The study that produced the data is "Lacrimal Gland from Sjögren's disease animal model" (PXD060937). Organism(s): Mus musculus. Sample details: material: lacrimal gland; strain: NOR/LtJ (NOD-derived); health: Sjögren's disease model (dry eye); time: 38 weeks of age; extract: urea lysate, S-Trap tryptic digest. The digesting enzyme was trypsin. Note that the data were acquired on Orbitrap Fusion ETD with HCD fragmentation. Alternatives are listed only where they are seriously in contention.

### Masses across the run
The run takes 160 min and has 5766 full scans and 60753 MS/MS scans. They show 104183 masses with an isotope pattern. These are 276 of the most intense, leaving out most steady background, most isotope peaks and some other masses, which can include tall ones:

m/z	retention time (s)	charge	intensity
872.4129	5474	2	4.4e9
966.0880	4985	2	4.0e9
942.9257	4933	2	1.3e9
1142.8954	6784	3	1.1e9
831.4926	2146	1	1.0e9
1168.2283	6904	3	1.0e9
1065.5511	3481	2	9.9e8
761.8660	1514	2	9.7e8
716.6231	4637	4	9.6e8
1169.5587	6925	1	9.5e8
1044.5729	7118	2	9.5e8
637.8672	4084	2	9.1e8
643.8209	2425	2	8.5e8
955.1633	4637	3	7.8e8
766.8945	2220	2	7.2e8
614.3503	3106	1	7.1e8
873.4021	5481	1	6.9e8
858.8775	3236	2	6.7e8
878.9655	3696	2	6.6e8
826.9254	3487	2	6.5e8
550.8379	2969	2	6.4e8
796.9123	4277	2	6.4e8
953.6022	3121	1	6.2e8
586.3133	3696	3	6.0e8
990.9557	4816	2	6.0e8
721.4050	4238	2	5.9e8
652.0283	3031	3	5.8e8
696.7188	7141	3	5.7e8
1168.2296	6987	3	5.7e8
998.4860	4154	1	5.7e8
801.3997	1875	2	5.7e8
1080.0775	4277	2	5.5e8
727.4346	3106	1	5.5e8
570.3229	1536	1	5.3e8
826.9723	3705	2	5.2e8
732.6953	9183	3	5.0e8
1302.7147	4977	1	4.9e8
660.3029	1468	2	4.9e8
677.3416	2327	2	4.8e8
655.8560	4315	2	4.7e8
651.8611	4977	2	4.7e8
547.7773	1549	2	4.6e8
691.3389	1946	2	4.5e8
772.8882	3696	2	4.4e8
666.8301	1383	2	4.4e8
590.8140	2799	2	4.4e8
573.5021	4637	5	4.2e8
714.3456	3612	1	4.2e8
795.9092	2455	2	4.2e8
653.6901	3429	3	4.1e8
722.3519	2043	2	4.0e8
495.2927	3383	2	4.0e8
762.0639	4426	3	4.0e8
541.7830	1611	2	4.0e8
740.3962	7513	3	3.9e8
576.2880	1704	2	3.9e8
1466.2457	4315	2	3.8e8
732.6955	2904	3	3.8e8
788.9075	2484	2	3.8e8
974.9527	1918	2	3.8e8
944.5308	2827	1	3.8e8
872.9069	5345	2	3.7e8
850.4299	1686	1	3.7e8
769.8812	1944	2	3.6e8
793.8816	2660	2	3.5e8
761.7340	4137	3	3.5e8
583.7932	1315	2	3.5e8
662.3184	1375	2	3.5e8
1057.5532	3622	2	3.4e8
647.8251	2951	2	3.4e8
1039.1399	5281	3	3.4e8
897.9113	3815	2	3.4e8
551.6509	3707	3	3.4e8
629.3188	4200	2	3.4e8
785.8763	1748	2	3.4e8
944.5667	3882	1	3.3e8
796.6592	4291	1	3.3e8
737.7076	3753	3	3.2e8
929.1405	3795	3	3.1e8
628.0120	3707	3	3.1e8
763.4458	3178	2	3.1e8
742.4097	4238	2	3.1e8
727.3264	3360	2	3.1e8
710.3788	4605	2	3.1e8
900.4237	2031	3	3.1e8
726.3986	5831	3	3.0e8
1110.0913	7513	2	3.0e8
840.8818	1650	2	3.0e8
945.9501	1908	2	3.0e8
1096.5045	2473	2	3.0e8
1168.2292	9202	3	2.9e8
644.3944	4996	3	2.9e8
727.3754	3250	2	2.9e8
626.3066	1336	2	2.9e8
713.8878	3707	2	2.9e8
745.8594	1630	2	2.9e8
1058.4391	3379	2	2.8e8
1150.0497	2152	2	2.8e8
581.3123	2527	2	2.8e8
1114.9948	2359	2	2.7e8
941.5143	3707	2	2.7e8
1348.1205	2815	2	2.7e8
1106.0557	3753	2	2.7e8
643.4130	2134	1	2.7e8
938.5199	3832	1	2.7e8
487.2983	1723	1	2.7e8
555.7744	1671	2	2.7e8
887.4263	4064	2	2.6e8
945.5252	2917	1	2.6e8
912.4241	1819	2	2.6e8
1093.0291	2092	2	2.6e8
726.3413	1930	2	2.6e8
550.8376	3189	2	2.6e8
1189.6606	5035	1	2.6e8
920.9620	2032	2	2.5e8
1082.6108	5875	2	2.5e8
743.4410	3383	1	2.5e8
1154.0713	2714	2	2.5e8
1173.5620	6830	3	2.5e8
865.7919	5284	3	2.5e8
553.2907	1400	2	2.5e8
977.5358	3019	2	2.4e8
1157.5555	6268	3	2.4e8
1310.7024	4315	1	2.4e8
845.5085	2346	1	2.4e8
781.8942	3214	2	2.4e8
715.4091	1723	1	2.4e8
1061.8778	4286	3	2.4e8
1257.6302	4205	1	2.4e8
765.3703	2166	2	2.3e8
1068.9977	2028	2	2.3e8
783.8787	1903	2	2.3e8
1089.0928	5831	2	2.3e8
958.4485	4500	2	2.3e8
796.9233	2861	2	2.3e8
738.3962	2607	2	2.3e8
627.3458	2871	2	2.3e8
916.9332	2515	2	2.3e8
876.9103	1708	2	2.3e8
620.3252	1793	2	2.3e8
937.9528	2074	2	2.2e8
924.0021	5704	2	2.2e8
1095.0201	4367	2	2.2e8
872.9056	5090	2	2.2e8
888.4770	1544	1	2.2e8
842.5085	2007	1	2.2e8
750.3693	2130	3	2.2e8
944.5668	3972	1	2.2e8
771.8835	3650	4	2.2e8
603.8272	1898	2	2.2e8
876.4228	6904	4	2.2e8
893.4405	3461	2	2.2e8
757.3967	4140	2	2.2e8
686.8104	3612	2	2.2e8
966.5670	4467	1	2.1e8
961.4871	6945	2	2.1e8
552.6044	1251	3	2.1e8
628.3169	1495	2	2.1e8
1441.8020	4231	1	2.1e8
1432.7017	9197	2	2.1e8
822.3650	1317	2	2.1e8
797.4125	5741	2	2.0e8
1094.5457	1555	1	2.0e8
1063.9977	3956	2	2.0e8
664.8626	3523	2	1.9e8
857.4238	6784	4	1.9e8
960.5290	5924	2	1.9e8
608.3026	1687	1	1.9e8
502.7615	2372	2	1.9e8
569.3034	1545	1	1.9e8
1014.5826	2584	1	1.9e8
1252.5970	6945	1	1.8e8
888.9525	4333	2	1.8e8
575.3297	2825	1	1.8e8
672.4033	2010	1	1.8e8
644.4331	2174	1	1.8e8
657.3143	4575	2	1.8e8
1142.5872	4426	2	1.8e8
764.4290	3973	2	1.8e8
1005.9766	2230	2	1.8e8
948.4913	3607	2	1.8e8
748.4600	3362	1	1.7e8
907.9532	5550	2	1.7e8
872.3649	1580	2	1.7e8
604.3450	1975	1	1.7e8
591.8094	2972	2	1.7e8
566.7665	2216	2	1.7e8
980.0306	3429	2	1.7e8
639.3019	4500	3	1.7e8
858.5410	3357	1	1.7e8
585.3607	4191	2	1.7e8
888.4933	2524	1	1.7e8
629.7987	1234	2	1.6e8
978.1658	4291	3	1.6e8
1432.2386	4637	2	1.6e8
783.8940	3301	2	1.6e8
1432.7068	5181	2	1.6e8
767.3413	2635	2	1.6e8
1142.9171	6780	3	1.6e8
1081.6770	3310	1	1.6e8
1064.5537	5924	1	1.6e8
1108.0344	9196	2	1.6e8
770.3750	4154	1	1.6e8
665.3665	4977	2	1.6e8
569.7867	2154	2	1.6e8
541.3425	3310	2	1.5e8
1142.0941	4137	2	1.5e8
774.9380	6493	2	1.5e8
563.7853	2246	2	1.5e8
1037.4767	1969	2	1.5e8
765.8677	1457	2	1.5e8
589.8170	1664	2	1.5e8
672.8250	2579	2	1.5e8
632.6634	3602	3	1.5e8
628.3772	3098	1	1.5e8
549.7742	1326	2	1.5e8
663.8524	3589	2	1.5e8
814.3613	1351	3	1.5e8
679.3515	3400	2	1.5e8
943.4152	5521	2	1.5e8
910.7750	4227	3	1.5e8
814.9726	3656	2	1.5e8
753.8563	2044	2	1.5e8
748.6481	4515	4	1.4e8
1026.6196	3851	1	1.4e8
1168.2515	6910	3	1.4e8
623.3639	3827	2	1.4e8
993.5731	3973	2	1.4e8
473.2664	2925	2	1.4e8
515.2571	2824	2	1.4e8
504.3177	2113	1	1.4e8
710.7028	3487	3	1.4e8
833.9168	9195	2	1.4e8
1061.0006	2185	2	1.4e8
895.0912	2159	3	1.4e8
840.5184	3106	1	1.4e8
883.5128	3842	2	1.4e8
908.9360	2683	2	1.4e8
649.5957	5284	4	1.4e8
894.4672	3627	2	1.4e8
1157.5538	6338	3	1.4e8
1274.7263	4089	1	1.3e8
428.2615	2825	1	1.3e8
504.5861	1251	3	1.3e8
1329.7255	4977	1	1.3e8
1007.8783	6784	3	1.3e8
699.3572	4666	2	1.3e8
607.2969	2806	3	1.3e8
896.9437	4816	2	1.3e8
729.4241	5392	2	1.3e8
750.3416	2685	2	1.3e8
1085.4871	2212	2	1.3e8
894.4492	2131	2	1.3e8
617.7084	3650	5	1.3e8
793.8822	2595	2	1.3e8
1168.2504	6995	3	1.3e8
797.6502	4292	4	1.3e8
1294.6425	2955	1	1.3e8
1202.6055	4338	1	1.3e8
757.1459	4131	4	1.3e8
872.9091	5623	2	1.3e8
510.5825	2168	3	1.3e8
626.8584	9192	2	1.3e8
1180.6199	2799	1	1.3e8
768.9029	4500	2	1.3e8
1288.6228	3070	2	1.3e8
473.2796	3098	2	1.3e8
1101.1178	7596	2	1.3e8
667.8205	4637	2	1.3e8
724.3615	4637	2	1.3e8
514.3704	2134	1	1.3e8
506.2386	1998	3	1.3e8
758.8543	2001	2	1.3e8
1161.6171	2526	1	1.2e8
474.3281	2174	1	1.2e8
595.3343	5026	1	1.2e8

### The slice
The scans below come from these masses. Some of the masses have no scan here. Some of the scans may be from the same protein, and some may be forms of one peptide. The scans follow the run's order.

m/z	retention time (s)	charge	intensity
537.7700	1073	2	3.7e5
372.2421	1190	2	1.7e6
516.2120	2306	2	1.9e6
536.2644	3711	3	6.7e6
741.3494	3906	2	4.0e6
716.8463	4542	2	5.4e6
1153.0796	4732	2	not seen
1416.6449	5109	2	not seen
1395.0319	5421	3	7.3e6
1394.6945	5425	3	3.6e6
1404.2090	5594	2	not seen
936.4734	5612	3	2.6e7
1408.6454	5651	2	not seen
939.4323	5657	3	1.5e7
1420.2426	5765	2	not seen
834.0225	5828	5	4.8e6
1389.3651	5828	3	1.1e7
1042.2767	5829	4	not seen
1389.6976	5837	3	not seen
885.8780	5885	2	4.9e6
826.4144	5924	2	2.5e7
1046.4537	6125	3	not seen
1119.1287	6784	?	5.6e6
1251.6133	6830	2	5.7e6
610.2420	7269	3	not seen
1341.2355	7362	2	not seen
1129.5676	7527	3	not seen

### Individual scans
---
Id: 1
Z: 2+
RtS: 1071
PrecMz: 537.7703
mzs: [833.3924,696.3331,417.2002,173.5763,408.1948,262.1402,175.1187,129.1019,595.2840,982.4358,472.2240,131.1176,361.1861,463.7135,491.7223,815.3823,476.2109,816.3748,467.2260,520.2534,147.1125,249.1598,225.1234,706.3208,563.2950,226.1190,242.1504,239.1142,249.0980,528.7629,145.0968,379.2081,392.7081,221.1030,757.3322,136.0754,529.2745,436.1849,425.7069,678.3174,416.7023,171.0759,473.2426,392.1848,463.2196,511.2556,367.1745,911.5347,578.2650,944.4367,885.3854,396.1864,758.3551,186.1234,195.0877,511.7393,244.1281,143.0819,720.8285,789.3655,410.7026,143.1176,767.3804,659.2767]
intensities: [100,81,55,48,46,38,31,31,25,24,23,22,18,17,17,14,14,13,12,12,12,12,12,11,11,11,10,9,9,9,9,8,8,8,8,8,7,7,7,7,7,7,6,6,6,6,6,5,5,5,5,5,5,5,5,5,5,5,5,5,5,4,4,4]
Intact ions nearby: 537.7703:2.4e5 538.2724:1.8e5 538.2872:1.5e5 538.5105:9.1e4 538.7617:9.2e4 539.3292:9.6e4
Assignment: LQHTQYER
P(correct): 0.99
Protein: Dolichyl-diphosphooligosaccharide--protein glycosyltransferase 48 kDa subunit (Ddost, O54734)
Peak labels: 175.1187: y1+ | 467.2260: y3+ | 595.2840: y4+ | 696.3331: y5+ | 833.3924: y6+ | 417.2002: y6++ | 242.1504: b2+ | 379.2081: b3+ | 678.3174: y5-H2O+ | 815.3823: y6-H2O+ | 408.1948: y6-H2O++ | 472.2240: y7-H2O++ | 225.1234: b2-NH3+ | 528.7629: parent-H2O++ | 221.1030: int(HT-H2O) | 239.1142: int(HT) | 367.1745: int(QHT) | 136.0754: immonium Y

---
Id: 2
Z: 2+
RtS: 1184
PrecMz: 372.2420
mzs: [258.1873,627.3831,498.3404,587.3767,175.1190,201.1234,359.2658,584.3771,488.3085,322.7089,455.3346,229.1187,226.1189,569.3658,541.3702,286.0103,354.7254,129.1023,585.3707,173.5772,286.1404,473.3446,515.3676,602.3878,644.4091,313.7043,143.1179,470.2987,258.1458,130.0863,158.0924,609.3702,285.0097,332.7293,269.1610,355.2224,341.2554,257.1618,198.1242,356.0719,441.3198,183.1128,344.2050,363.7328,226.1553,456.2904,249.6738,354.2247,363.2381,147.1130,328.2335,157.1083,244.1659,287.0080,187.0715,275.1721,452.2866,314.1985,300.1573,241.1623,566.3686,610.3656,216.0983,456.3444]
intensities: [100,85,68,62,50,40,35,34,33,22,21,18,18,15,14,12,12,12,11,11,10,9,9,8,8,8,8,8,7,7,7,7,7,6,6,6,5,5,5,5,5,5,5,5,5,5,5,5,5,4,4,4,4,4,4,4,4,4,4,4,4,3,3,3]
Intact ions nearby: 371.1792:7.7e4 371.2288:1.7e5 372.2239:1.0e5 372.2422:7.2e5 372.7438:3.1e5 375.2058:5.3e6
Assignment: no confident match

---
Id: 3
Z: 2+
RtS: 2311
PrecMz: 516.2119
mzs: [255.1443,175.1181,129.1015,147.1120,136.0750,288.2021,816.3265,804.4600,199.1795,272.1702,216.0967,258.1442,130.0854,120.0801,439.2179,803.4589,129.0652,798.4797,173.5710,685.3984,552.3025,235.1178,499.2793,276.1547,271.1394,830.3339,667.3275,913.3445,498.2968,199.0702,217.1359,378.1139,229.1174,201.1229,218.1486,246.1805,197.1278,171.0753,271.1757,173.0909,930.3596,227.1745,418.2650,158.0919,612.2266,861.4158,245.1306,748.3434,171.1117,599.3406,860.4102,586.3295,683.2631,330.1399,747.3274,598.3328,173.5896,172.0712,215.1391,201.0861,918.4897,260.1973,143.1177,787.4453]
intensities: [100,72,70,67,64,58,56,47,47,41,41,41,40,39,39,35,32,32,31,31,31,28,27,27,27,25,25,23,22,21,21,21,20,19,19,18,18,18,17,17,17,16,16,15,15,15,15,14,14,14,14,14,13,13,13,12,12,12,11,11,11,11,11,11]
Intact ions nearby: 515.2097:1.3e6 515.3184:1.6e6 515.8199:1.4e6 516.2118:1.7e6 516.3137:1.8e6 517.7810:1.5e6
Assignment: TNC(+45.99)DLYEK
P(correct): 0.99
Protein: Albumin (Alb, P07724)
Peak labels: 147.1120: y1+ | 276.1547: y2+ | 439.2179: y3+ | 552.3025: y4+ | 667.3275: y5+ | 816.3265: y6+ | 930.3596: y7+ | 216.0967: b2+ | 129.1015: y1-H2O+ | 130.0854: y1-NH3+ | 258.1442: y2-H2O+ | 913.3445: y7-NH3+ | 199.0702: b2-NH3+ | 378.1139: int(C(+45.99)DL) | 136.0750: immonium Y

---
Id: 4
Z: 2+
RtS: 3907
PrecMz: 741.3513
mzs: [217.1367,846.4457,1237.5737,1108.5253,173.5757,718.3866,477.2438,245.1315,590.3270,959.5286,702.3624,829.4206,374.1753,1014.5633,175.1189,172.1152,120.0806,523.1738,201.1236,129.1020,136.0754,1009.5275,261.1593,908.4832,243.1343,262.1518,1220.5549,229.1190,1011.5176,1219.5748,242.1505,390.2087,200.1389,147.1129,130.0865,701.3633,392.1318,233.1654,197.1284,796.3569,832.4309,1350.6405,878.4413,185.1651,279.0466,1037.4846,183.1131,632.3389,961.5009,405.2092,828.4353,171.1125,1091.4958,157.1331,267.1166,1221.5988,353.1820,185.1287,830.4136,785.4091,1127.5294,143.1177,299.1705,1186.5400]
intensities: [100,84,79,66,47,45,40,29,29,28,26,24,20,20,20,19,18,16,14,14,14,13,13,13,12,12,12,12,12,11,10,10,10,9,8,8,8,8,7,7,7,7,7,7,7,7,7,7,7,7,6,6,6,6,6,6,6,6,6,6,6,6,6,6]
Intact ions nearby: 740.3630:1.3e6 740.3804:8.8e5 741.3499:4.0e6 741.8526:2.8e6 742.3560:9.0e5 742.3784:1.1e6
Assignment: MIEC(+45.99)IQQLSQSR
P(correct): 0.99
Protein: Deoxynucleoside triphosphate triphosphohydrolase SAMHD1 (Samhd1, Q60710)
Peak labels: 175.1189: y1+ | 262.1518: y2+ | 390.2087: y3+ | 477.2438: y4+ | 590.3270: y5+ | 718.3866: y6+ | 846.4457: y7+ | 959.5286: y8+ | 1108.5253: y9+ | 1237.5737: y10+ | 1350.6405: y11+ | 245.1315: b2+ | 374.1753: b3+ | 523.1738: b4+ | 1220.5549: b10+ | 701.3633: y6-NH3+ | 828.4353: y7-H2O+ | 829.4206: y7-NH3+ | 1091.4958: y9-NH3+ | 1219.5748: y10-H2O+ | 217.1367: a2+ | 183.1131: int(LS-H2O) | 201.1236: int(LS) | 242.1505: int(IQ) | 243.1343: int(IE) | 279.0466: int(EC(+45.99)) | 392.1318: int(IEC(+45.99))

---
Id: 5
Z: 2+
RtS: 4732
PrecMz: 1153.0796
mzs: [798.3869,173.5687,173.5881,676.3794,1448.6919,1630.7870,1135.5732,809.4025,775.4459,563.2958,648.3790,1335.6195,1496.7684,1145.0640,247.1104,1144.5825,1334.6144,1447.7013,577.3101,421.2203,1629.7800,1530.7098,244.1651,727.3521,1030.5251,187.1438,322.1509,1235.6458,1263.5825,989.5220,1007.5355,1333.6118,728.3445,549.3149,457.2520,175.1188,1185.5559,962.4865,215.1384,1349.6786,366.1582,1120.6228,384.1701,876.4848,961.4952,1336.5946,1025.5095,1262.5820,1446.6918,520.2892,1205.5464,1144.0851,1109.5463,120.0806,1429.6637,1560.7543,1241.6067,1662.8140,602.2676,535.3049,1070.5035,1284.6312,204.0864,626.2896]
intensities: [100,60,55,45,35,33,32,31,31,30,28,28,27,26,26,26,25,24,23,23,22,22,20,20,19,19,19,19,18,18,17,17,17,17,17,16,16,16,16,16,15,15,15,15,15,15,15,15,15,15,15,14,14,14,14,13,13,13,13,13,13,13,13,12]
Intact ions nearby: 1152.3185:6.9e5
Assignment: AALPSHVVTMLDNFPTNLHPM
P(correct): 0.99
Protein: Citrate synthase, mitochondrial (Cs, Q9CZU6)
Peak labels: 247.1104: y2+ | 384.1701: y3+ | 809.4025: y7+ | 1070.5035: y9+ | 1429.6637: y12+ | 1530.7098: y13+ | 1629.7800: y14+ | 1025.5095: y18++ | 577.3101: b6+ | 676.3794: b7+ | 775.4459: b8+ | 876.4848: b9+ | 1007.5355: b10+ | 1120.6228: b11+ | 1235.6458: b12+ | 1349.6786: b13+ | 1496.7684: b14+ | 961.4952: b18++ | 366.1582: y3-H2O+ | 989.5220: b10-H2O+ | 549.3149: a6+ | 648.3790: a7+ | 1144.0851: parent-H2O++ | 322.1509: int(PSH) | 421.2203: int(PSHV) | 520.2892: int(PSHVV) | 563.2958: int(PTNLH) | 120.0806: immonium F | 1144.5825: parent-H2O++ isotope | 1630.7870: y14+ isotope

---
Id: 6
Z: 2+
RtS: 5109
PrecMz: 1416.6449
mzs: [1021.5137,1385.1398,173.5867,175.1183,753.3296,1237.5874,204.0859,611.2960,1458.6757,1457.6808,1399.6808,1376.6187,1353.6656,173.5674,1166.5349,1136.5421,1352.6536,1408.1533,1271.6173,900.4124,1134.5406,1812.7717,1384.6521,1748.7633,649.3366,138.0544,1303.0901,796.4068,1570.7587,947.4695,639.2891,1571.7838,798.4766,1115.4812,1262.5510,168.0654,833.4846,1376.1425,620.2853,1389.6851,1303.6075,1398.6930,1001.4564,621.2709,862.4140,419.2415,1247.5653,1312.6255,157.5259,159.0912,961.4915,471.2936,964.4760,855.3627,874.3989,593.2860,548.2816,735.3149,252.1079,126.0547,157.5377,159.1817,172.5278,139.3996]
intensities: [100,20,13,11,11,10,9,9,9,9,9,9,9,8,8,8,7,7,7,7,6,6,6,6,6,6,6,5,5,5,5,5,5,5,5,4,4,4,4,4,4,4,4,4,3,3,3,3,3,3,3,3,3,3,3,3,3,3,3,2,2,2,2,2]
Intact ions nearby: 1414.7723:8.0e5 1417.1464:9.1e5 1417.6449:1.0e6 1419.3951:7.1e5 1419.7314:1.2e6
Assignment: LDWSHNFTNM(+15.99)LGYTDPQFTELMR
P(correct): 0.99
Protein: Citrate synthase, mitochondrial (Cs, Q9CZU6)
Peak labels: 175.1183: y1+ | 419.2415: y3+ | 548.2816: y4+ | 649.3366: y5+ | 796.4068: y6+ | 1021.5137: y8+ | 1136.5421: y9+ | 1237.5874: y10+ | 1457.6808: y12+ | 1570.7587: y13+ | 639.2891: b5+ | 753.3296: b6+ | 900.4124: b7+ | 1001.4564: b8+ | 1115.4812: b9+ | 1262.5510: b10+ | 621.2709: b5-H2O+ | 735.3149: b6-H2O+ | 611.2960: a5+ | 1384.6521: parent-CH4SO++ | 1408.1533: parent-NH3++ | 252.1079: int(HN) | 159.0912: immonium W | 1458.6757: y12+ isotope

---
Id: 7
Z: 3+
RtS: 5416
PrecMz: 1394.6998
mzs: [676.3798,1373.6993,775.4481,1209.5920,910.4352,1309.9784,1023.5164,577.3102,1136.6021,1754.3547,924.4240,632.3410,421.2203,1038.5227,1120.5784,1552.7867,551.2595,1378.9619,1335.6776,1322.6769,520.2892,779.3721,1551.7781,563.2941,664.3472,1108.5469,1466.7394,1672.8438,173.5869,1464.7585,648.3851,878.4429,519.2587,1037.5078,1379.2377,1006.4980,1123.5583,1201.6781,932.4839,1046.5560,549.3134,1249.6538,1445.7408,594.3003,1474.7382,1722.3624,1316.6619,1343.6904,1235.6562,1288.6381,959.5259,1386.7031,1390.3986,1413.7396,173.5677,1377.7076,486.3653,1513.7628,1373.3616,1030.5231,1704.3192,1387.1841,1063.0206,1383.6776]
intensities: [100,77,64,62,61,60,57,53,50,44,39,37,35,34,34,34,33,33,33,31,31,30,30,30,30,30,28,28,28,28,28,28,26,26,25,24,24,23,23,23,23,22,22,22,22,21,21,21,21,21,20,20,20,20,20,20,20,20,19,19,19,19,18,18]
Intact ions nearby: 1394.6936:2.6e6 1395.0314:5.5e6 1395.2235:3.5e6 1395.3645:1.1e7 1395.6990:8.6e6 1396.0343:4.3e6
Relative to scan 5, this peptide measures about 1876.93 Da heavier. Shared peaks include scan 5's b6+, b7+ and b8+.
Assignment: AALPSHVVTM(+15.99)LDNFPTNLHPMSQLSAAITALNSESNFAR
P(correct): 0.80
Alternative assignments: AALPSHVVTMLDNFPTNLHPM(+15.99)SQLSAAITALNSESNFAR - 0.10
Same sequence; the site is what is uncertain.
Protein: Citrate synthase, mitochondrial (Cs, Q9CZU6)
Peak labels, taking the likeliest candidate: 594.3003: y5+ | 924.4240: y8+ | 1037.5078: y9+ | 519.2587: y9++ | 1108.5469: y10+ | 1209.5920: y11+ | 1322.6769: y12+ | 1464.7585: y14+ | 1551.7781: y15+ | 1335.6776: y25++ | 1704.3192: y31++ | 577.3102: b6+ | 676.3798: b7+ | 775.4481: b8+ | 1023.5164: b10+ | 1136.6021: b11+ | 1386.7031: b26-NH3++ | 549.3134: a6+ | 648.3851: a7+ | 1373.3616: parent-CH4SO+++ | 421.2203: int(PSHV) | 520.2892: int(PSHVV) | 563.2941: int(PTNLH) | 1373.6993: parent-CH4SO+++ isotope | 1552.7867: y15+ isotope

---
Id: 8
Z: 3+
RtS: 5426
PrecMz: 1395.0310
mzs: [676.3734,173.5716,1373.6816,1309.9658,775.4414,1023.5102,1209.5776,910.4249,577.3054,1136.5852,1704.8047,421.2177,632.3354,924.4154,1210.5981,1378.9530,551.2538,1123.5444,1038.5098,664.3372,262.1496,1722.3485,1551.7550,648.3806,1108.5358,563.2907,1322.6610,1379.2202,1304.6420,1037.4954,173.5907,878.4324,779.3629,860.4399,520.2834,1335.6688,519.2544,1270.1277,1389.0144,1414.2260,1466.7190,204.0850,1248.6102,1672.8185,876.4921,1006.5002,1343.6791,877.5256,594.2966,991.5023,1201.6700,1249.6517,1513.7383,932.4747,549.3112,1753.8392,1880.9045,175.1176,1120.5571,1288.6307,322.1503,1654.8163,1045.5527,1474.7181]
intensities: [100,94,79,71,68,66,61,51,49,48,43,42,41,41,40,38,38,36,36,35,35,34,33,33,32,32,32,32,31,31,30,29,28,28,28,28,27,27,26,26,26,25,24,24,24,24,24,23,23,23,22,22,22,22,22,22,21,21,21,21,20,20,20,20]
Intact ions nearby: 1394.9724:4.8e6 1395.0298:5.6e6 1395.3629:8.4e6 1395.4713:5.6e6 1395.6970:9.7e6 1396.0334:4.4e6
Against scan 5, the neutral mass is about 1877.93 Da heavier. The peaks in common include scan 5's b6+, b7+, b8+ and b9+.
Assignment: AALPSHVVTM(+15.99)LDN(+0.98)FPTNLHPMSQLSAAITALNSESNFAR
P(correct): 0.85
Alternative assignments: something else - 0.15
Protein: Citrate synthase, mitochondrial (Cs, Q9CZU6)
Peak labels: 175.1176: y1+ | 594.2966: y5+ | 924.4154: y8+ | 1037.4954: y9+ | 519.2544: y9++ | 1108.5358: y10+ | 1209.5776: y11+ | 1322.6610: y12+ | 1551.7550: y15+ | 1335.6688: y25++ | 1466.7190: y27++ | 1704.8047: y31++ | 1309.9658: y36+++ | 577.3054: b6+ | 676.3734: b7+ | 775.4414: b8+ | 876.4921: b9+ | 1023.5102: b10+ | 1513.7383: b14+ | 1038.5098: b19++ | 1304.6420: y12-H2O+ | 1722.3485: b33-NH3++ | 549.3112: a6+ | 648.3806: a7+ | 1373.6816: parent-CH4SO+++ | 1389.0144: parent-H2O+++ | 322.1503: int(PSH) | 421.2177: int(PSHV) | 520.2834: int(PSHVV) | 563.2907: int(PTNLH)

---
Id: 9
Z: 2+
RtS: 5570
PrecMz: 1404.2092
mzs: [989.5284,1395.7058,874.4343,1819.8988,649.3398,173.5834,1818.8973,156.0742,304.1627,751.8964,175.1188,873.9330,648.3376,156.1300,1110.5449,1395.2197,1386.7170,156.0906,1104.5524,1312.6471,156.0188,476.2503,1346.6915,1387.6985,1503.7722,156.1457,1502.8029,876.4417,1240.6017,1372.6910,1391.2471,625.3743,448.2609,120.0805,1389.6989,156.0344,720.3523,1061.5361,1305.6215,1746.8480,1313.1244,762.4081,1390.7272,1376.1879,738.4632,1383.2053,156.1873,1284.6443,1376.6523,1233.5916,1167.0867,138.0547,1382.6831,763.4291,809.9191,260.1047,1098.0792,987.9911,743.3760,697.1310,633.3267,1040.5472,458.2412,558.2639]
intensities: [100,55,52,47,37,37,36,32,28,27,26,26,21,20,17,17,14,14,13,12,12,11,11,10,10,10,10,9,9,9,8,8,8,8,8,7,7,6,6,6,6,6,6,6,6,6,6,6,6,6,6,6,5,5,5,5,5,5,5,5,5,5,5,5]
Assignment: IAGSFLPFLDEDRLEDLGVSSLEER
P(correct): 0.99
Protein: Deoxynucleoside triphosphate triphosphohydrolase SAMHD1 (Samhd1, Q60710)
Peak labels: 175.1188: y1+ | 304.1627: y2+ | 633.3267: y5+ | 720.3523: y6+ | 876.4417: y8+ | 989.5284: y9+ | 1104.5524: y10+ | 1233.5916: y11+ | 1346.6915: y12+ | 1502.8029: y13+ | 751.8964: y13++ | 1746.8480: y15+ | 873.9330: y15++ | 987.9911: y17++ | 1061.5361: y18++ | 476.2503: b5+ | 1305.6215: b12+ | 1818.8973: b16+ | 743.3760: y13-NH3++ | 458.2412: b5-H2O+ | 1395.2197: parent-H2O++ | 1395.7058: parent-NH3++ | 120.0805: immonium F | 874.4343: y15++ isotope | 1819.8988: b16+ isotope

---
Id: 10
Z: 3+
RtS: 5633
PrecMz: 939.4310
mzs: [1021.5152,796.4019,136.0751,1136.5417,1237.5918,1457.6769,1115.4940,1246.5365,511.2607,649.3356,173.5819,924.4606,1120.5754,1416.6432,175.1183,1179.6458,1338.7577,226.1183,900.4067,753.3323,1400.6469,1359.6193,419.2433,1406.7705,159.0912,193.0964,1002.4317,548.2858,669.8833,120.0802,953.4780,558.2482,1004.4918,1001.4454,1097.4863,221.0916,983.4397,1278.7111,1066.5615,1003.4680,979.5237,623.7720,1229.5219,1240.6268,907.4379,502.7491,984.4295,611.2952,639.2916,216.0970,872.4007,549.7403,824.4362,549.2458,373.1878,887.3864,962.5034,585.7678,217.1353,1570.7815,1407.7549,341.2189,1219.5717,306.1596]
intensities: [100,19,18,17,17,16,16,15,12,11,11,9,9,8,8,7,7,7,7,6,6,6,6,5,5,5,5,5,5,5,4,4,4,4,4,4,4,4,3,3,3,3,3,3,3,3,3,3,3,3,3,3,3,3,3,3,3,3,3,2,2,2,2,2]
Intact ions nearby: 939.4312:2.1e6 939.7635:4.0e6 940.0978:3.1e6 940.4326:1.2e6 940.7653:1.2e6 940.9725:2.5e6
Against scan 6, the neutral mass is about 16.00 Da lighter. Shared peaks include that scan's y3+, y4+, y5+, y6+, y8+, y9+, y10+ and y12+. Moved by the same mass: scan 6's b10+ to 1246.5365.
Assignment: LDWSHNFTNMLGYTDPQFTELMR
P(correct): 0.99
Protein: Citrate synthase, mitochondrial (Cs, Q9CZU6)
Peak labels: 175.1183: y1+ | 306.1596: y2+ | 419.2433: y3+ | 548.2858: y4+ | 649.3356: y5+ | 796.4019: y6+ | 924.4606: y7+ | 1021.5152: y8+ | 511.2607: y8++ | 1136.5417: y9+ | 1237.5918: y10+ | 1400.6469: y11+ | 1457.6769: y12+ | 639.2916: b5+ | 753.3323: b6+ | 900.4067: b7+ | 1001.4454: b8+ | 1115.4940: b9+ | 558.2482: b9++ | 1246.5365: b10+ | 623.7720: b10++ | 1359.6193: b11+ | 1416.6432: b12+ | 907.4379: y7-NH3+ | 1004.4918: y8-NH3+ | 502.7491: y8-NH3++ | 1219.5717: y10-H2O+ | 983.4397: b8-H2O+ | 984.4295: b8-NH3+ | 1097.4863: b9-H2O+ | 549.2458: b9-H2O++ | 549.7403: b9-NH3++ | 1002.4317: b17-NH3++ | 611.2952: a5+ | 872.4007: a7+ | 193.0964: int(GY-CO) | 216.0970: int(TN) | 221.0916: int(GY) | 226.1183: int(PQ) | 373.1878: int(PQF) | 120.0802: immonium F | 136.0751: immonium Y | 159.0912: immonium W

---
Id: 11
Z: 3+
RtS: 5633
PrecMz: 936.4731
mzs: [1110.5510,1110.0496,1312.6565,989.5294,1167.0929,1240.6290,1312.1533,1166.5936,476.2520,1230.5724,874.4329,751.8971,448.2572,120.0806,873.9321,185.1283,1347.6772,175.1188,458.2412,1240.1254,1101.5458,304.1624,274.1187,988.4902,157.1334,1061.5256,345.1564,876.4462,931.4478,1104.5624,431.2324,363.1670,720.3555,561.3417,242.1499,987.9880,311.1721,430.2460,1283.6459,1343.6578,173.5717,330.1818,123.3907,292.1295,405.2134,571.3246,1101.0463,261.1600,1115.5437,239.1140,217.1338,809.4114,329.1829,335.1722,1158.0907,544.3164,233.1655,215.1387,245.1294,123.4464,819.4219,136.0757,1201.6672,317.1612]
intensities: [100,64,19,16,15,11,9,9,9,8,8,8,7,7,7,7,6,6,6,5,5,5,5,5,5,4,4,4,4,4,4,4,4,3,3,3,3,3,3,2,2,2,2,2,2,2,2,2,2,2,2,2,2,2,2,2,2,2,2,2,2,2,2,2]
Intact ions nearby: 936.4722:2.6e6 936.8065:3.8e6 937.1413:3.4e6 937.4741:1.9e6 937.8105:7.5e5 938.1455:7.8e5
Same neutral mass as scan 9, in a different charge state. Recurring here: that scan's y6+, y8+, y9+, y10+, y13++, y15++, y17++ and y18++.
Assignment: IAGSFLPFLDEDRLEDLGVSSLEER
P(correct): 0.99
Protein: Deoxynucleoside triphosphate triphosphohydrolase SAMHD1 (Samhd1, Q60710)
Peak labels: 175.1188: y1+ | 304.1624: y2+ | 317.1612: y5++ | 720.3555: y6+ | 819.4219: y7+ | 876.4462: y8+ | 989.5294: y9+ | 1104.5624: y10+ | 751.8971: y13++ | 809.4114: y14++ | 873.9321: y15++ | 931.4478: y16++ | 987.9880: y17++ | 1061.5256: y18++ | 1110.0496: y19++ | 1166.5936: y20++ | 1240.1254: y21++ | 1283.6459: y22++ | 1312.1533: y23++ | 1347.6772: y24++ | 185.1283: b2+ | 242.1499: b3+ | 329.1829: b4+ | 476.2520: b5+ | 1101.0463: y19-H2O++ | 1101.5458: y19-NH3++ | 311.1721: b4-H2O+ | 458.2412: b5-H2O+ | 571.3246: b6-H2O+ | 157.1334: a2+ | 448.2572: a5+ | 217.1338: int(PF-CO) | 233.1655: int(FL-CO) | 245.1294: int(PF) | 261.1600: int(FL) | 274.1187: int(GSF-H2O) | 292.1295: int(GSF) | 363.1670: int(AGSF) | 405.2134: int(GSFL) | 120.0806: immonium F | 874.4329: y15++ isotope | 988.4902: y17++ isotope | 1110.5510: y19++ isotope | 1167.0929: y20++ isotope | 1240.6290: y21++ isotope | 1312.6565: y23++ isotope

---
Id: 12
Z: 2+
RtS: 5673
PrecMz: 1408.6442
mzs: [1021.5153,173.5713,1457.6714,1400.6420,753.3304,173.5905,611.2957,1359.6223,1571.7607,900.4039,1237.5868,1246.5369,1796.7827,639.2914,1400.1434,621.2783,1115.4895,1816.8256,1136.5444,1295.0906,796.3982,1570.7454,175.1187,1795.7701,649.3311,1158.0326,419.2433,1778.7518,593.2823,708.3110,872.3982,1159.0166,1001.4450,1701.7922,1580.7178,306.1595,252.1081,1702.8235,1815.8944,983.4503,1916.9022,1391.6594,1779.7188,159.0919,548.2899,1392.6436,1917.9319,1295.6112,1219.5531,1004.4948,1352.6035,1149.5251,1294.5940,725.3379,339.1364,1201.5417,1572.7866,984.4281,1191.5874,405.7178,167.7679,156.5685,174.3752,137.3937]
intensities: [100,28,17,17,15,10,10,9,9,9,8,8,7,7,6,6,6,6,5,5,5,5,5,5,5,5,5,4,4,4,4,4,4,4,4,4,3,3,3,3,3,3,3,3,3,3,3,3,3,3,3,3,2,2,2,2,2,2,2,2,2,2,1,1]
The same neutral mass as scan 10, at another charge. Shared peaks include scan 10's y4+, y5+, y6+, y8+, y9+, y10+, y11+ and y12+.
Assignment: LDWSHNFTNMLGYTDPQFTELMR
P(correct): 0.99
Protein: Citrate synthase, mitochondrial (Cs, Q9CZU6)
Peak labels: 175.1187: y1+ | 306.1595: y2+ | 419.2433: y3+ | 548.2899: y4+ | 649.3311: y5+ | 796.3982: y6+ | 1021.5153: y8+ | 1136.5444: y9+ | 1237.5868: y10+ | 1400.6420: y11+ | 1457.6714: y12+ | 1570.7454: y13+ | 1701.7922: y14+ | 1916.9022: y16+ | 1158.0326: y19++ | 1201.5417: y20++ | 1294.5940: y21++ | 639.2914: b5+ | 753.3304: b6+ | 900.4039: b7+ | 1001.4450: b8+ | 1115.4895: b9+ | 1246.5369: b10+ | 1359.6223: b11+ | 1795.7701: b15+ | 1004.4948: y8-NH3+ | 1149.5251: y19-NH3++ | 621.2783: b5-H2O+ | 983.4503: b8-H2O+ | 984.4281: b8-NH3+ | 1778.7518: b15-NH3+ | 611.2957: a5+ | 725.3379: a6+ | 872.3982: a7+ | 1400.1434: parent-NH3++ | 252.1081: int(HN) | 159.0919: immonium W | 1295.0906: y21++ isotope | 1571.7607: y13+ isotope | 1796.7827: b15+ isotope

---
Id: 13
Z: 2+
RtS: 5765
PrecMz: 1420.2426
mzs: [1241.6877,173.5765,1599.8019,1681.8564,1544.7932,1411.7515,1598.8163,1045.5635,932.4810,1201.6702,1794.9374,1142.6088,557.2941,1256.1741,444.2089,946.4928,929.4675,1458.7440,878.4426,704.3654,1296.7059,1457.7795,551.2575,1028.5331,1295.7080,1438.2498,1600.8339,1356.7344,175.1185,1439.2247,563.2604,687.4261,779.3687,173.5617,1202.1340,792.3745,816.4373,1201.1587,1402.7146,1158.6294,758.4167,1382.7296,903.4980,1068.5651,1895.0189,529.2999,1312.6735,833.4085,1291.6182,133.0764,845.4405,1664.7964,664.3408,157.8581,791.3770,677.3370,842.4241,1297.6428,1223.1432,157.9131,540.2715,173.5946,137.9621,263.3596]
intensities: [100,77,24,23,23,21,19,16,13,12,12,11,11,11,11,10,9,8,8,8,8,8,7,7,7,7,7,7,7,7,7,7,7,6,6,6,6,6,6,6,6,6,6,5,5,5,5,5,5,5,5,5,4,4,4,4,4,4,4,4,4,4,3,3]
Assignment: LTDNIFLEVLHSTDPQLSEAQSILR
P(correct): 0.99
Protein: Deoxynucleoside triphosphate triphosphohydrolase SAMHD1 (Samhd1, Q60710)
Peak labels: 175.1185: y1+ | 687.4261: y6+ | 903.4980: y8+ | 1241.6877: y11+ | 1356.7344: y12+ | 1457.7795: y13+ | 1544.7932: y14+ | 1681.8564: y15+ | 1794.9374: y16+ | 1068.5651: y19++ | 444.2089: b4+ | 557.2941: b5+ | 704.3654: b6+ | 946.4928: b8+ | 1045.5635: b9+ | 1158.6294: b10+ | 1295.7080: b11+ | 1382.7296: b12+ | 1598.8163: b14+ | 540.2715: b5-NH3+ | 929.4675: b8-NH3+ | 1028.5331: b9-NH3+ | 529.2999: a5+ | 1411.7515: parent-NH3++ | 1296.7059: b11+ isotope

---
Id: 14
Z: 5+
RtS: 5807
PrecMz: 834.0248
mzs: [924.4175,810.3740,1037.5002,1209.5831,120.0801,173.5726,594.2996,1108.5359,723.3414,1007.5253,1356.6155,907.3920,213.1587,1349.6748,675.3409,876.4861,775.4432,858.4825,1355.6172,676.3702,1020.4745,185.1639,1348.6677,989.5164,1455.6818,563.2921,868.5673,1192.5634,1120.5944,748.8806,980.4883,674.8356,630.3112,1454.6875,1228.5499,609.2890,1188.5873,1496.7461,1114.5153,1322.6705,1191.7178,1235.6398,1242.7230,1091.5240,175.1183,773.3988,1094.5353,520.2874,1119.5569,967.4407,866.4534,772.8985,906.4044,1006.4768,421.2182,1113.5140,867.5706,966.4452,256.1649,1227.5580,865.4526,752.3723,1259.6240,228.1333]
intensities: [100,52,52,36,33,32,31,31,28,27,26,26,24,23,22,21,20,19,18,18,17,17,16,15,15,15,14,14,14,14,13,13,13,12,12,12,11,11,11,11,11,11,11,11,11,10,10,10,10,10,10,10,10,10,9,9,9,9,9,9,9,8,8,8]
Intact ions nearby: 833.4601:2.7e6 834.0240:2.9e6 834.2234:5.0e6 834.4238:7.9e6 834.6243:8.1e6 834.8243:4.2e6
Relative to scan 5, this peptide measures about 1860.94 Da heavier. Shared peaks include that scan's b7+, b8+, b9+, b10+, b12+, b13+ and b14+.
Assignment: AALPSHVVTMLDNFPTNLHPMSQLSAAITALNSESNFAR
P(correct): 0.90
Protein: Citrate synthase, mitochondrial (Cs, Q9CZU6)
Peak labels: 175.1183: y1+ | 594.2996: y5+ | 723.3414: y6+ | 810.3740: y7+ | 924.4175: y8+ | 1037.5002: y9+ | 1108.5359: y10+ | 1209.5831: y11+ | 1322.6705: y12+ | 256.1649: b3+ | 676.3702: b7+ | 775.4432: b8+ | 876.4861: b9+ | 1007.5253: b10+ | 1235.6398: b12+ | 1349.6748: b13+ | 675.3409: b13++ | 1496.7461: b14+ | 748.8806: b14++ | 1119.5569: b32+++ | 906.4044: y8-H2O+ | 907.3920: y8-NH3+ | 1020.4745: y9-NH3+ | 1091.5240: y10-NH3+ | 1192.5634: y11-NH3+ | 858.4825: b9-H2O+ | 989.5164: b10-H2O+ | 228.1333: int(NL) | 421.2182: int(PSHV) | 520.2874: int(PSHVV) | 563.2921: int(PTNLH) | 120.0801: immonium F

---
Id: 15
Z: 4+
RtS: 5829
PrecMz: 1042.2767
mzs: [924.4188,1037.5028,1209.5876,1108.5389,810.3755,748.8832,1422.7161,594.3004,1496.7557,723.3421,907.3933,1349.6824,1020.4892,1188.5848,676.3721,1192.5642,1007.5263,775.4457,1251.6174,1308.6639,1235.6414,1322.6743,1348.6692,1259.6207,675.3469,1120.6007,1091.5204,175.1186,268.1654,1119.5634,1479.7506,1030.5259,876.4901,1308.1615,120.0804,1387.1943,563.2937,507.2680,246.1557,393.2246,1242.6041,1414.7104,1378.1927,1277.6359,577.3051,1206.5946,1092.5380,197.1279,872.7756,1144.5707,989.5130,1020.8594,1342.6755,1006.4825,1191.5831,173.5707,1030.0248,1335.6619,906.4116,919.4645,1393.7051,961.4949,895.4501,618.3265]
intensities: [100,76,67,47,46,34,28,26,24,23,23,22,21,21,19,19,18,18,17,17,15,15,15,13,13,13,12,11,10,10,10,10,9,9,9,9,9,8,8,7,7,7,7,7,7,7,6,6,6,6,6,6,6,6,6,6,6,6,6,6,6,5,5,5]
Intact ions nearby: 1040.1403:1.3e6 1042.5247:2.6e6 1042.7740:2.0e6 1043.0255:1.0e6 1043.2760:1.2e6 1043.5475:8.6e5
Same neutral mass as scan 14, in a different charge state and at about the same time. Recurring here: that scan's y5+, y6+, y7+, y8+, y9+, y10+, y11+ and y12+.
Assignment: AALPSHVVTMLDNFPTNLHPMSQLSAAITALNSESNFAR
P(correct): 0.99
Protein: Citrate synthase, mitochondrial (Cs, Q9CZU6)
Peak labels: 175.1186: y1+ | 246.1557: y2+ | 393.2246: y3+ | 507.2680: y4+ | 594.3004: y5+ | 723.3421: y6+ | 810.3755: y7+ | 924.4188: y8+ | 1037.5028: y9+ | 1108.5389: y10+ | 1209.5876: y11+ | 1322.6743: y12+ | 1393.7051: y13+ | 1335.6619: y25++ | 577.3051: b6+ | 676.3721: b7+ | 775.4457: b8+ | 876.4901: b9+ | 1007.5263: b10+ | 1235.6414: b12+ | 618.3265: b12++ | 1349.6824: b13+ | 675.3469: b13++ | 1496.7557: b14+ | 748.8832: b14++ | 961.4949: b18++ | 1030.0248: b19++ | 1251.6174: b23++ | 1308.1615: b24++ | 1387.1943: b26++ | 1422.7161: b27++ | 1119.5634: b32+++ | 906.4116: y8-H2O+ | 907.3933: y8-NH3+ | 1091.5204: y10-NH3+ | 1192.5642: y11-NH3+ | 989.5130: b10-H2O+ | 1242.6041: b23-H2O++ | 1342.6755: b25-H2O++ | 1378.1927: b26-H2O++ | 563.2937: int(PTNLH) | 120.0804: immonium F | 1030.5259: b19++ isotope | 1308.6639: b24++ isotope

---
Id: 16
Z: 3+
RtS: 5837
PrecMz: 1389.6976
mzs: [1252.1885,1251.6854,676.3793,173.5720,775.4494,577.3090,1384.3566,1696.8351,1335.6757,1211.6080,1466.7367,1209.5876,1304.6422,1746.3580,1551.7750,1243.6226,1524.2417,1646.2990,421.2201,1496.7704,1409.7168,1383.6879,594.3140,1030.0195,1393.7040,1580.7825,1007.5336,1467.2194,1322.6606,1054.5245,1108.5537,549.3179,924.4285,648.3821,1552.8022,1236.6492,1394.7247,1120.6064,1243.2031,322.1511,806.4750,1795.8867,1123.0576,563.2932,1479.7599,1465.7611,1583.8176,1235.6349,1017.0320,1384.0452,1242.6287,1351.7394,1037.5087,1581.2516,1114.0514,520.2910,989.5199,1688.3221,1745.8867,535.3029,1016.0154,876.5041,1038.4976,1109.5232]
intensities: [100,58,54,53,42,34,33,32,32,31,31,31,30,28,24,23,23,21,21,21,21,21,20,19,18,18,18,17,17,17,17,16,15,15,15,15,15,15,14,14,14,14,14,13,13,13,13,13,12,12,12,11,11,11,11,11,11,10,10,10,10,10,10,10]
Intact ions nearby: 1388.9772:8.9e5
Compared with scan 14, this peptide measures about 0.98 Da heavier. The peaks in common include scan 14's b10+, b12+, b14+, y8+, y9+, y10+, y11+ and y12+.
Assignment: AALPSHVVTMLDNFPTN(+0.98)LHPMSQLSAAITALNSESNFAR
P(correct): 0.65
Alternative assignments: AALPSHVVTMLDN(+0.98)FPTNLHPMSQLSAAITALNSESNFAR - 0.15; something else - 0.20
Same sequence; the site is what is uncertain.
Protein: Citrate synthase, mitochondrial (Cs, Q9CZU6), if the peptide is right
Peak labels, taking the likeliest candidate: 924.4285: y8+ | 1037.5087: y9+ | 1108.5537: y10+ | 1209.5876: y11+ | 1322.6606: y12+ | 1393.7040: y13+ | 1551.7750: y15+ | 1054.5245: y20++ | 1123.0576: y21++ | 1409.7168: y26++ | 1466.7367: y27++ | 1524.2417: y28++ | 1580.7825: y29++ | 1646.2990: y30++ | 1696.8351: y31++ | 1746.3580: y32++ | 1795.8867: y33++ | 577.3090: b6+ | 676.3793: b7+ | 775.4494: b8+ | 876.5041: b9+ | 1007.5336: b10+ | 1120.6064: b11+ | 1235.6349: b12+ | 1496.7704: b14+ | 1479.7599: b28++ | 1304.6422: y12-H2O+ | 1114.0514: y21-H2O++ | 1688.3221: y31-NH3++ | 989.5199: b10-H2O+ | 549.3179: a6+ | 648.3821: a7+ | 1383.6879: parent-H2O+++ | 322.1511: int(PSH) | 421.2201: int(PSHV) | 520.2910: int(PSHVV)

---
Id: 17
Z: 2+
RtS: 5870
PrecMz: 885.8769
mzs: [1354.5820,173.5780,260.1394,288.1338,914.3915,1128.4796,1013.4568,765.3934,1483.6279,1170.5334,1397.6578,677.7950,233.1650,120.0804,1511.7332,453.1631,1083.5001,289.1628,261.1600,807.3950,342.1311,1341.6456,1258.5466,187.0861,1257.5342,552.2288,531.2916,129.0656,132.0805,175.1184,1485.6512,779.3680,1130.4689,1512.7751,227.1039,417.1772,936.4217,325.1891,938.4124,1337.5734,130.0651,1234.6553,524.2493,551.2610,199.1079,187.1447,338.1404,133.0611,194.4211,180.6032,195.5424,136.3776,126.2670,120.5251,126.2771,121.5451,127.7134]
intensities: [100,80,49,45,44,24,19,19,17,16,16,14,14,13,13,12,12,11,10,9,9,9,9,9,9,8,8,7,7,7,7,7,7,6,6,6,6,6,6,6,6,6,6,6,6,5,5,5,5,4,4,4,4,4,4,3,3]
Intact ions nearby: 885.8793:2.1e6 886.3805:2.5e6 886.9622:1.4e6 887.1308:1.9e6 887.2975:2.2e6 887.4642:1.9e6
Assignment: TWEPEDVC(+45.99)SFLENR
P(correct): 0.99
Protein: Deoxynucleoside triphosphate triphosphohydrolase SAMHD1 (Samhd1, Q60710)
Peak labels: 175.1184: y1+ | 289.1628: y2+ | 531.2916: y4+ | 765.3934: y6+ | 914.3915: y7+ | 1013.4568: y8+ | 1128.4796: y9+ | 1257.5342: y10+ | 1354.5820: y11+ | 677.7950: y11++ | 1483.6279: y12+ | 288.1338: b2+ | 417.1772: b3+ | 260.1394: a2+ | 199.1079: int(EP-CO) | 227.1039: int(EP) | 233.1650: int(FL-CO) | 261.1600: int(FL) | 342.1311: int(PED) | 120.0804: immonium F | 1258.5466: y10+ isotope

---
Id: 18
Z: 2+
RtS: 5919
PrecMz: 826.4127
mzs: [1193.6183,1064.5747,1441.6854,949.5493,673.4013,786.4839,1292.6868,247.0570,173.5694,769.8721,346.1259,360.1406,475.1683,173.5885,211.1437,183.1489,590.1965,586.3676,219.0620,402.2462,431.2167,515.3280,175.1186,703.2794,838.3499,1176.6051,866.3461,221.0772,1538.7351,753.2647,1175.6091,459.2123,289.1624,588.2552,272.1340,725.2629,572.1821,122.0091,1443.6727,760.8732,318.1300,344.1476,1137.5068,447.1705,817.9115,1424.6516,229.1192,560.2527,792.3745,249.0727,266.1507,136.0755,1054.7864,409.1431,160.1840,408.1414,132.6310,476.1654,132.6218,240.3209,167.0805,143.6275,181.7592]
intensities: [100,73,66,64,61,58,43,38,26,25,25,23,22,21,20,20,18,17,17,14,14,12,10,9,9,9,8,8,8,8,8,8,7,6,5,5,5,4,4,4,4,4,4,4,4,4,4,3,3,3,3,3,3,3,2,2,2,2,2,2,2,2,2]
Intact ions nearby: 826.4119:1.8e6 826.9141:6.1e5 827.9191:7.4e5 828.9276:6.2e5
Assignment: LPC(+45.99)VEDYLSAILNR
P(correct): 0.99
Protein: Albumin (Alb, P07724)
Peak labels: 175.1186: y1+ | 289.1624: y2+ | 402.2462: y3+ | 515.3280: y4+ | 586.3676: y5+ | 673.4013: y6+ | 786.4839: y7+ | 949.5493: y8+ | 1064.5747: y9+ | 1193.6183: y10+ | 1292.6868: y11+ | 1441.6854: y12+ | 1538.7351: y13+ | 769.8721: y13++ | 211.1437: b2+ | 360.1406: b3+ | 459.2123: b4+ | 588.2552: b5+ | 703.2794: b6+ | 866.3461: b7+ | 1137.5068: b10+ | 272.1340: y2-NH3+ | 1175.6091: y10-H2O+ | 1424.6516: y12-NH3+ | 760.8732: y13-H2O++ | 183.1489: a2+ | 431.2167: a4+ | 838.3499: a7+ | 219.0620: int(PC(+45.99)-CO) | 221.0772: int(C(+45.99)V-CO) | 229.1192: int(VE) | 247.0570: int(PC(+45.99)) | 249.0727: int(C(+45.99)V) | 344.1476: int(VED) | 346.1259: int(PC(+45.99)V) | 408.1414: int(EDY) | 475.1683: int(PC(+45.99)VE) | 590.1965: int(PC(+45.99)VED) | 753.2647: int(PC(+45.99)VEDY) | 136.0755: immonium Y | 1176.6051: y10-H2O+ isotope

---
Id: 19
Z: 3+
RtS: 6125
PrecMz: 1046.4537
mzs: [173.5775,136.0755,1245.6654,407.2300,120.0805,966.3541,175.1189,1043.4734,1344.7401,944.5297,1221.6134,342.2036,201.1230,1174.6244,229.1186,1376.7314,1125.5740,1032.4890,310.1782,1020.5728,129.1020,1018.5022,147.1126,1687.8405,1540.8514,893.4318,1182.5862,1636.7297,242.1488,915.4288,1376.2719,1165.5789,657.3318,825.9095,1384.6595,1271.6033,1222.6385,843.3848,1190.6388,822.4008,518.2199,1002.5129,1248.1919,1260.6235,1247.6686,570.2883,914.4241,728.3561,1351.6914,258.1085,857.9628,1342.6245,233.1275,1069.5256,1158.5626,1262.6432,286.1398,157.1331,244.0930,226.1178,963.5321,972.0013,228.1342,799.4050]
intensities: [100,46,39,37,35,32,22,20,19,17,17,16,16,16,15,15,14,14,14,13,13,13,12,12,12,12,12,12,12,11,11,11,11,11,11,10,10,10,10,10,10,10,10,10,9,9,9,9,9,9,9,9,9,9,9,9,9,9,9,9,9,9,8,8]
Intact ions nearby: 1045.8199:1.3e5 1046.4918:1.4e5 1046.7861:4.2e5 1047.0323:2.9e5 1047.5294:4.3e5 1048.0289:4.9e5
Assignment: GC(+45.99)GGGYMTEAFQYIIDNGGIEADASYPYK isolated at M+1
P(correct): 0.85
Alternative assignments: something else - 0.15
Protein: Cathepsin S (Ctss, O70370)
Peak labels: 147.1126: y1+ | 310.1782: y2+ | 407.2300: y3+ | 570.2883: y4+ | 657.3318: y5+ | 728.3561: y6+ | 843.3848: y7+ | 914.4241: y8+ | 1043.4734: y9+ | 1384.6595: y13+ | 129.1020: y1-H2O+ | 228.1342: int(GGI) | 258.1085: int(ADA) | 342.2036: int(IID) | 120.0805: immonium F | 136.0755: immonium Y | 915.4288: y8+ isotope

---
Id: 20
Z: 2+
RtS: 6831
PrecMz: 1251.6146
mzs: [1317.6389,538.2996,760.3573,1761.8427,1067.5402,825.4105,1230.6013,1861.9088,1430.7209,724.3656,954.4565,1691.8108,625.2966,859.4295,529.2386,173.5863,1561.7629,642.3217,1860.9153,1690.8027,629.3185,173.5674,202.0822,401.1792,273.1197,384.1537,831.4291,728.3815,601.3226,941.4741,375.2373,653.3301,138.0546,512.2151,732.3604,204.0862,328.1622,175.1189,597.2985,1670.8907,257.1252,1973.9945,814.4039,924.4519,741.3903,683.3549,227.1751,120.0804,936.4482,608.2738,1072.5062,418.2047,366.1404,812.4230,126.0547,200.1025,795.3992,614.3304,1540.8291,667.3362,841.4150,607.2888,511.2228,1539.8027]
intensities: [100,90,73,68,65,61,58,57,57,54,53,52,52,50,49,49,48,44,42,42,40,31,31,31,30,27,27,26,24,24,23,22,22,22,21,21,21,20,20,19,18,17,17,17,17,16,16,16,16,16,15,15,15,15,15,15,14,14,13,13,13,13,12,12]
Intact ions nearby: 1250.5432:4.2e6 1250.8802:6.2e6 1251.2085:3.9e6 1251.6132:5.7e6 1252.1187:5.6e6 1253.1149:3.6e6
Assignment: SNAQQIVAEMLSYLETADYSIR
P(correct): 0.99
Protein: AP-2 complex subunit alpha-2 (Ap2a2, P17427)
Peak labels: 175.1189: y1+ | 375.2373: y3+ | 538.2996: y4+ | 653.3301: y5+ | 724.3656: y6+ | 825.4105: y7+ | 954.4565: y8+ | 1067.5402: y9+ | 1230.6013: y10+ | 1317.6389: y11+ | 1430.7209: y12+ | 1561.7629: y13+ | 1690.8027: y14+ | 1761.8427: y15+ | 1860.9153: y16+ | 1973.9945: y17+ | 202.0822: b2+ | 273.1197: b3+ | 401.1792: b4+ | 529.2386: b5+ | 642.3217: b6+ | 741.3903: b7+ | 812.4230: b8+ | 941.4741: b9+ | 1072.5062: b10+ | 936.4482: y8-H2O+ | 384.1537: b4-NH3+ | 511.2228: b5-H2O+ | 512.2151: b5-NH3+ | 625.2966: b6-NH3+ | 795.3992: b8-NH3+ | 924.4519: b9-NH3+ | 614.3304: a6+ | 200.1025: int(AQ) | 257.1252: int(QQ) | 328.1622: int(AQQ) | 1691.8108: y14+ isotope | 1861.9088: y16+ isotope

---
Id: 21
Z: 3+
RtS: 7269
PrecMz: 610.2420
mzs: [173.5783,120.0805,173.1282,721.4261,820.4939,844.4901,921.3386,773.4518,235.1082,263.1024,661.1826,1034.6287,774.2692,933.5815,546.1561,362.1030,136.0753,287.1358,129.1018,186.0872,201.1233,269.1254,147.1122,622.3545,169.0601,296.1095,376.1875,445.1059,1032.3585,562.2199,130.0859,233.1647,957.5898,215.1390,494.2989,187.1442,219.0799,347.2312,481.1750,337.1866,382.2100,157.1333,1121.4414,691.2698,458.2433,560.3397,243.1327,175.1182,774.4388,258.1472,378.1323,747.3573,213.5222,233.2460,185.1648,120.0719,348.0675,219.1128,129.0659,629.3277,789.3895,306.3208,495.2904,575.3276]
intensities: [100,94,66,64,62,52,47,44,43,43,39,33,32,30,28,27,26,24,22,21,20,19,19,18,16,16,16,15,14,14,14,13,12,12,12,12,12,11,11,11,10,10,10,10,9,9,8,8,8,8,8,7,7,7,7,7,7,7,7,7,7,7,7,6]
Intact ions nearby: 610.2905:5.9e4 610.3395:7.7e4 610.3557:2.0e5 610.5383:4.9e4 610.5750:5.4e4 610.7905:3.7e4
Assignment: TVMDDFAQFLDTC(+45.99)C(+45.99)K
P(correct): 0.99
Protein: Albumin (Alb, P07724)
Peak labels: 147.1122: y1+ | 296.1095: y2+ | 445.1059: y3+ | 546.1561: y4+ | 661.1826: y5+ | 774.2692: y6+ | 921.3386: y7+ | 201.1233: b2+ | 562.2199: b5+ | 129.1018: y1-H2O+ | 130.0859: y1-NH3+ | 1032.3585: y8-NH3+ | 691.2698: b6-H2O+ | 173.1282: a2+ | 362.1030: int(MDD) | 376.1875: int(FLD) | 378.1323: int(DDF) | 120.0805: immonium F

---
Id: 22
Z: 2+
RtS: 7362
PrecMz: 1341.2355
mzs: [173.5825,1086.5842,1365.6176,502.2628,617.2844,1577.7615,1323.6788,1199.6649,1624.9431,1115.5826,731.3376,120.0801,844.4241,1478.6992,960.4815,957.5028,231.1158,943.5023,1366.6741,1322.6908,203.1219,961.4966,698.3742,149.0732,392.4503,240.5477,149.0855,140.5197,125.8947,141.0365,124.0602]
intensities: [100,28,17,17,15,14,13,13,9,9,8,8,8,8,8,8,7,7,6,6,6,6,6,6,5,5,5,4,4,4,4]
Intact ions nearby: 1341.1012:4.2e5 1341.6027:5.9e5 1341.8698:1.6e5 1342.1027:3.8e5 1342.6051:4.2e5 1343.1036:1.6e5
Assignment: VLQGVNSEMVLAQLLPMVEQLLEK
P(correct): 0.60
Alternative assignments: something else - 0.40
Protein: HEAT repeat-containing protein 1 (Heatr1, G3X9B1), if the peptide is right
Peak labels: 1086.5842: y9+ | 1199.6649: y10+ | 1624.9431: y14+ | 698.3742: b7+

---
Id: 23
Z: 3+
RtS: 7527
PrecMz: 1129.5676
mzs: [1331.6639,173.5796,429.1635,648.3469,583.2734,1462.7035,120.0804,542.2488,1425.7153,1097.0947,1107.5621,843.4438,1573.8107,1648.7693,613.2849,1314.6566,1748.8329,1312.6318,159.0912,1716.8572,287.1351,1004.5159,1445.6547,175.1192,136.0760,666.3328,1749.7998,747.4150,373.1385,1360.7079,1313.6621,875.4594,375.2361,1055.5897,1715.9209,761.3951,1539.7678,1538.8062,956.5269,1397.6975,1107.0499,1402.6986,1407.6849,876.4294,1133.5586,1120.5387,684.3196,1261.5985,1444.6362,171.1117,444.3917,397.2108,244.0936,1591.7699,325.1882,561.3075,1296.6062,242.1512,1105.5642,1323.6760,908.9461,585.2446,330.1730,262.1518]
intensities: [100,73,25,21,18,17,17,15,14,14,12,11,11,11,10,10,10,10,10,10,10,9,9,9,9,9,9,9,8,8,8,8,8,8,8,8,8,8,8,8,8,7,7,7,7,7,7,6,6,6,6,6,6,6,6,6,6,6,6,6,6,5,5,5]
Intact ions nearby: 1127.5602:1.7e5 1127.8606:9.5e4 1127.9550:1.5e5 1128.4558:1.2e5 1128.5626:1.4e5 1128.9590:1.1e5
Assignment: GGEEPLPEGLFWLLVTGQMPTEEQVSWLSR isolated at M+1
P(correct): 0.85
Alternative assignments: GGEEPLPEGLFWLLVTGQ(+0.98)MPTEEQVSWLSR - 0.05
The extra dalton could be deamidation or an isotope peak.
Protein: Citrate synthase, mitochondrial (Cs, Q9CZU6)
Peak labels, taking the likeliest candidate: 175.1192: y1+ | 262.1518: y2+ | 375.2361: y3+ | 561.3075: y4+ | 648.3469: y5+ | 747.4150: y6+ | 1004.5159: y8+ | 1133.5586: y9+ | 1331.6639: y11+ | 666.3328: y11++ | 1462.7035: y12+ | 1748.8329: y15+ | 244.0936: b3+ | 373.1385: b4+ | 583.2734: b6+ | 1312.6318: b12+ | 1425.7153: b13+ | 1538.8062: b14+ | 1313.6621: y11-H2O+ | 1314.6566: y11-NH3+ | 1445.6547: y12-NH3+ | 1407.6849: b13-H2O+ | 171.1117: int(GL) | 287.1351: int(TGQ) | 397.2108: int(LPEG) | 684.3196: int(PTEEQV) | 120.0804: immonium F | 159.0912: immonium W

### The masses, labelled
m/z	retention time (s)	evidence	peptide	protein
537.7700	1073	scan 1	LQHTQYER	Ddost
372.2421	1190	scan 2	unknown	-
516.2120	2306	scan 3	TNC(+45.99)DLYEK	Alb
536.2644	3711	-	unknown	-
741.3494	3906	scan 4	MIEC(+45.99)IQQLSQSR	Samhd1
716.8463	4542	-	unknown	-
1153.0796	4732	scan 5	AALPSHVVTMLDNFPTNLHPM	Cs
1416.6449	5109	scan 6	LDWSHNFTNM(+15.99)LGYTDPQFTELMR	Cs
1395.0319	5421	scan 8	AALPSHVVTM(+15.99)LDN(+0.98)FPTNLHPMSQLSAAITALNSESNFAR	Cs
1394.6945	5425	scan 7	AALPSHVVTM(+15.99)LDNFPTNLHPMSQLSAAITALNSESNFAR (site uncertain)	Cs
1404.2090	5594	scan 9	IAGSFLPFLDEDRLEDLGVSSLEER	Samhd1
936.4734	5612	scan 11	IAGSFLPFLDEDRLEDLGVSSLEER	Samhd1
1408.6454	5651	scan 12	LDWSHNFTNMLGYTDPQFTELMR	Cs
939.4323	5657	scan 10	LDWSHNFTNMLGYTDPQFTELMR	Cs
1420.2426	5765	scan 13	LTDNIFLEVLHSTDPQLSEAQSILR	Samhd1
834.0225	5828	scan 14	AALPSHVVTMLDNFPTNLHPMSQLSAAITALNSESNFAR	Cs
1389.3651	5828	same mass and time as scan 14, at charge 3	AALPSHVVTMLDNFPTNLHPMSQLSAAITALNSESNFAR	Cs
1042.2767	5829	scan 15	AALPSHVVTMLDNFPTNLHPMSQLSAAITALNSESNFAR	Cs
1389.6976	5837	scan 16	AALPSHVVTMLDNFPTN(+0.98)LHPMSQLSAAITALNSESNFAR (uncertain)	Cs, if the peptide is right
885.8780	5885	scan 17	TWEPEDVC(+45.99)SFLENR	Samhd1
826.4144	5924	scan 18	LPC(+45.99)VEDYLSAILNR	Alb
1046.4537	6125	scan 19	GC(+45.99)GGGYMTEAFQYIIDNGGIEADASYPYK isolated at M+1	Ctss
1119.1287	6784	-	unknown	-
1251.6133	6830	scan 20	SNAQQIVAEMLSYLETADYSIR	Ap2a2
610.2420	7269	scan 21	TVMDDFAQFLDTC(+45.99)C(+45.99)K	Alb
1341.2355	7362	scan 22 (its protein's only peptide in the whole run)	VLQGVNSEMVLAQLLPMVEQLLEK (uncertain)	Heatr1, if the peptide is right (rests on one peptide)
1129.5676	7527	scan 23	GGEEPLPEGLFWLLVTGQMPTEEQVSWLSR isolated at M+1	Cs

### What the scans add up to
- Scans 3, 18 and 21: 3 peptides of Albumin (Alb, P07724). These scans cover residues 414-421, 470-483 and 570-584 of its 608 residues.
- Scans 4, 9, 11, 13 and 17: 4 peptides of Deoxynucleoside triphosphate triphosphohydrolase SAMHD1 (Samhd1, Q60710). These scans cover residues 76-89, 105-129, 132-143 and 465-489 of its 658 residues.
- Scans 5, 6, 7, 8, 10, 12, 14, 15 and 23: 4 peptides of Citrate synthase, mitochondrial (Cs, Q9CZU6). These scans cover residues 110-139, 145-183 and 234-256 of its 464 residues. Scan 16 may belong here too.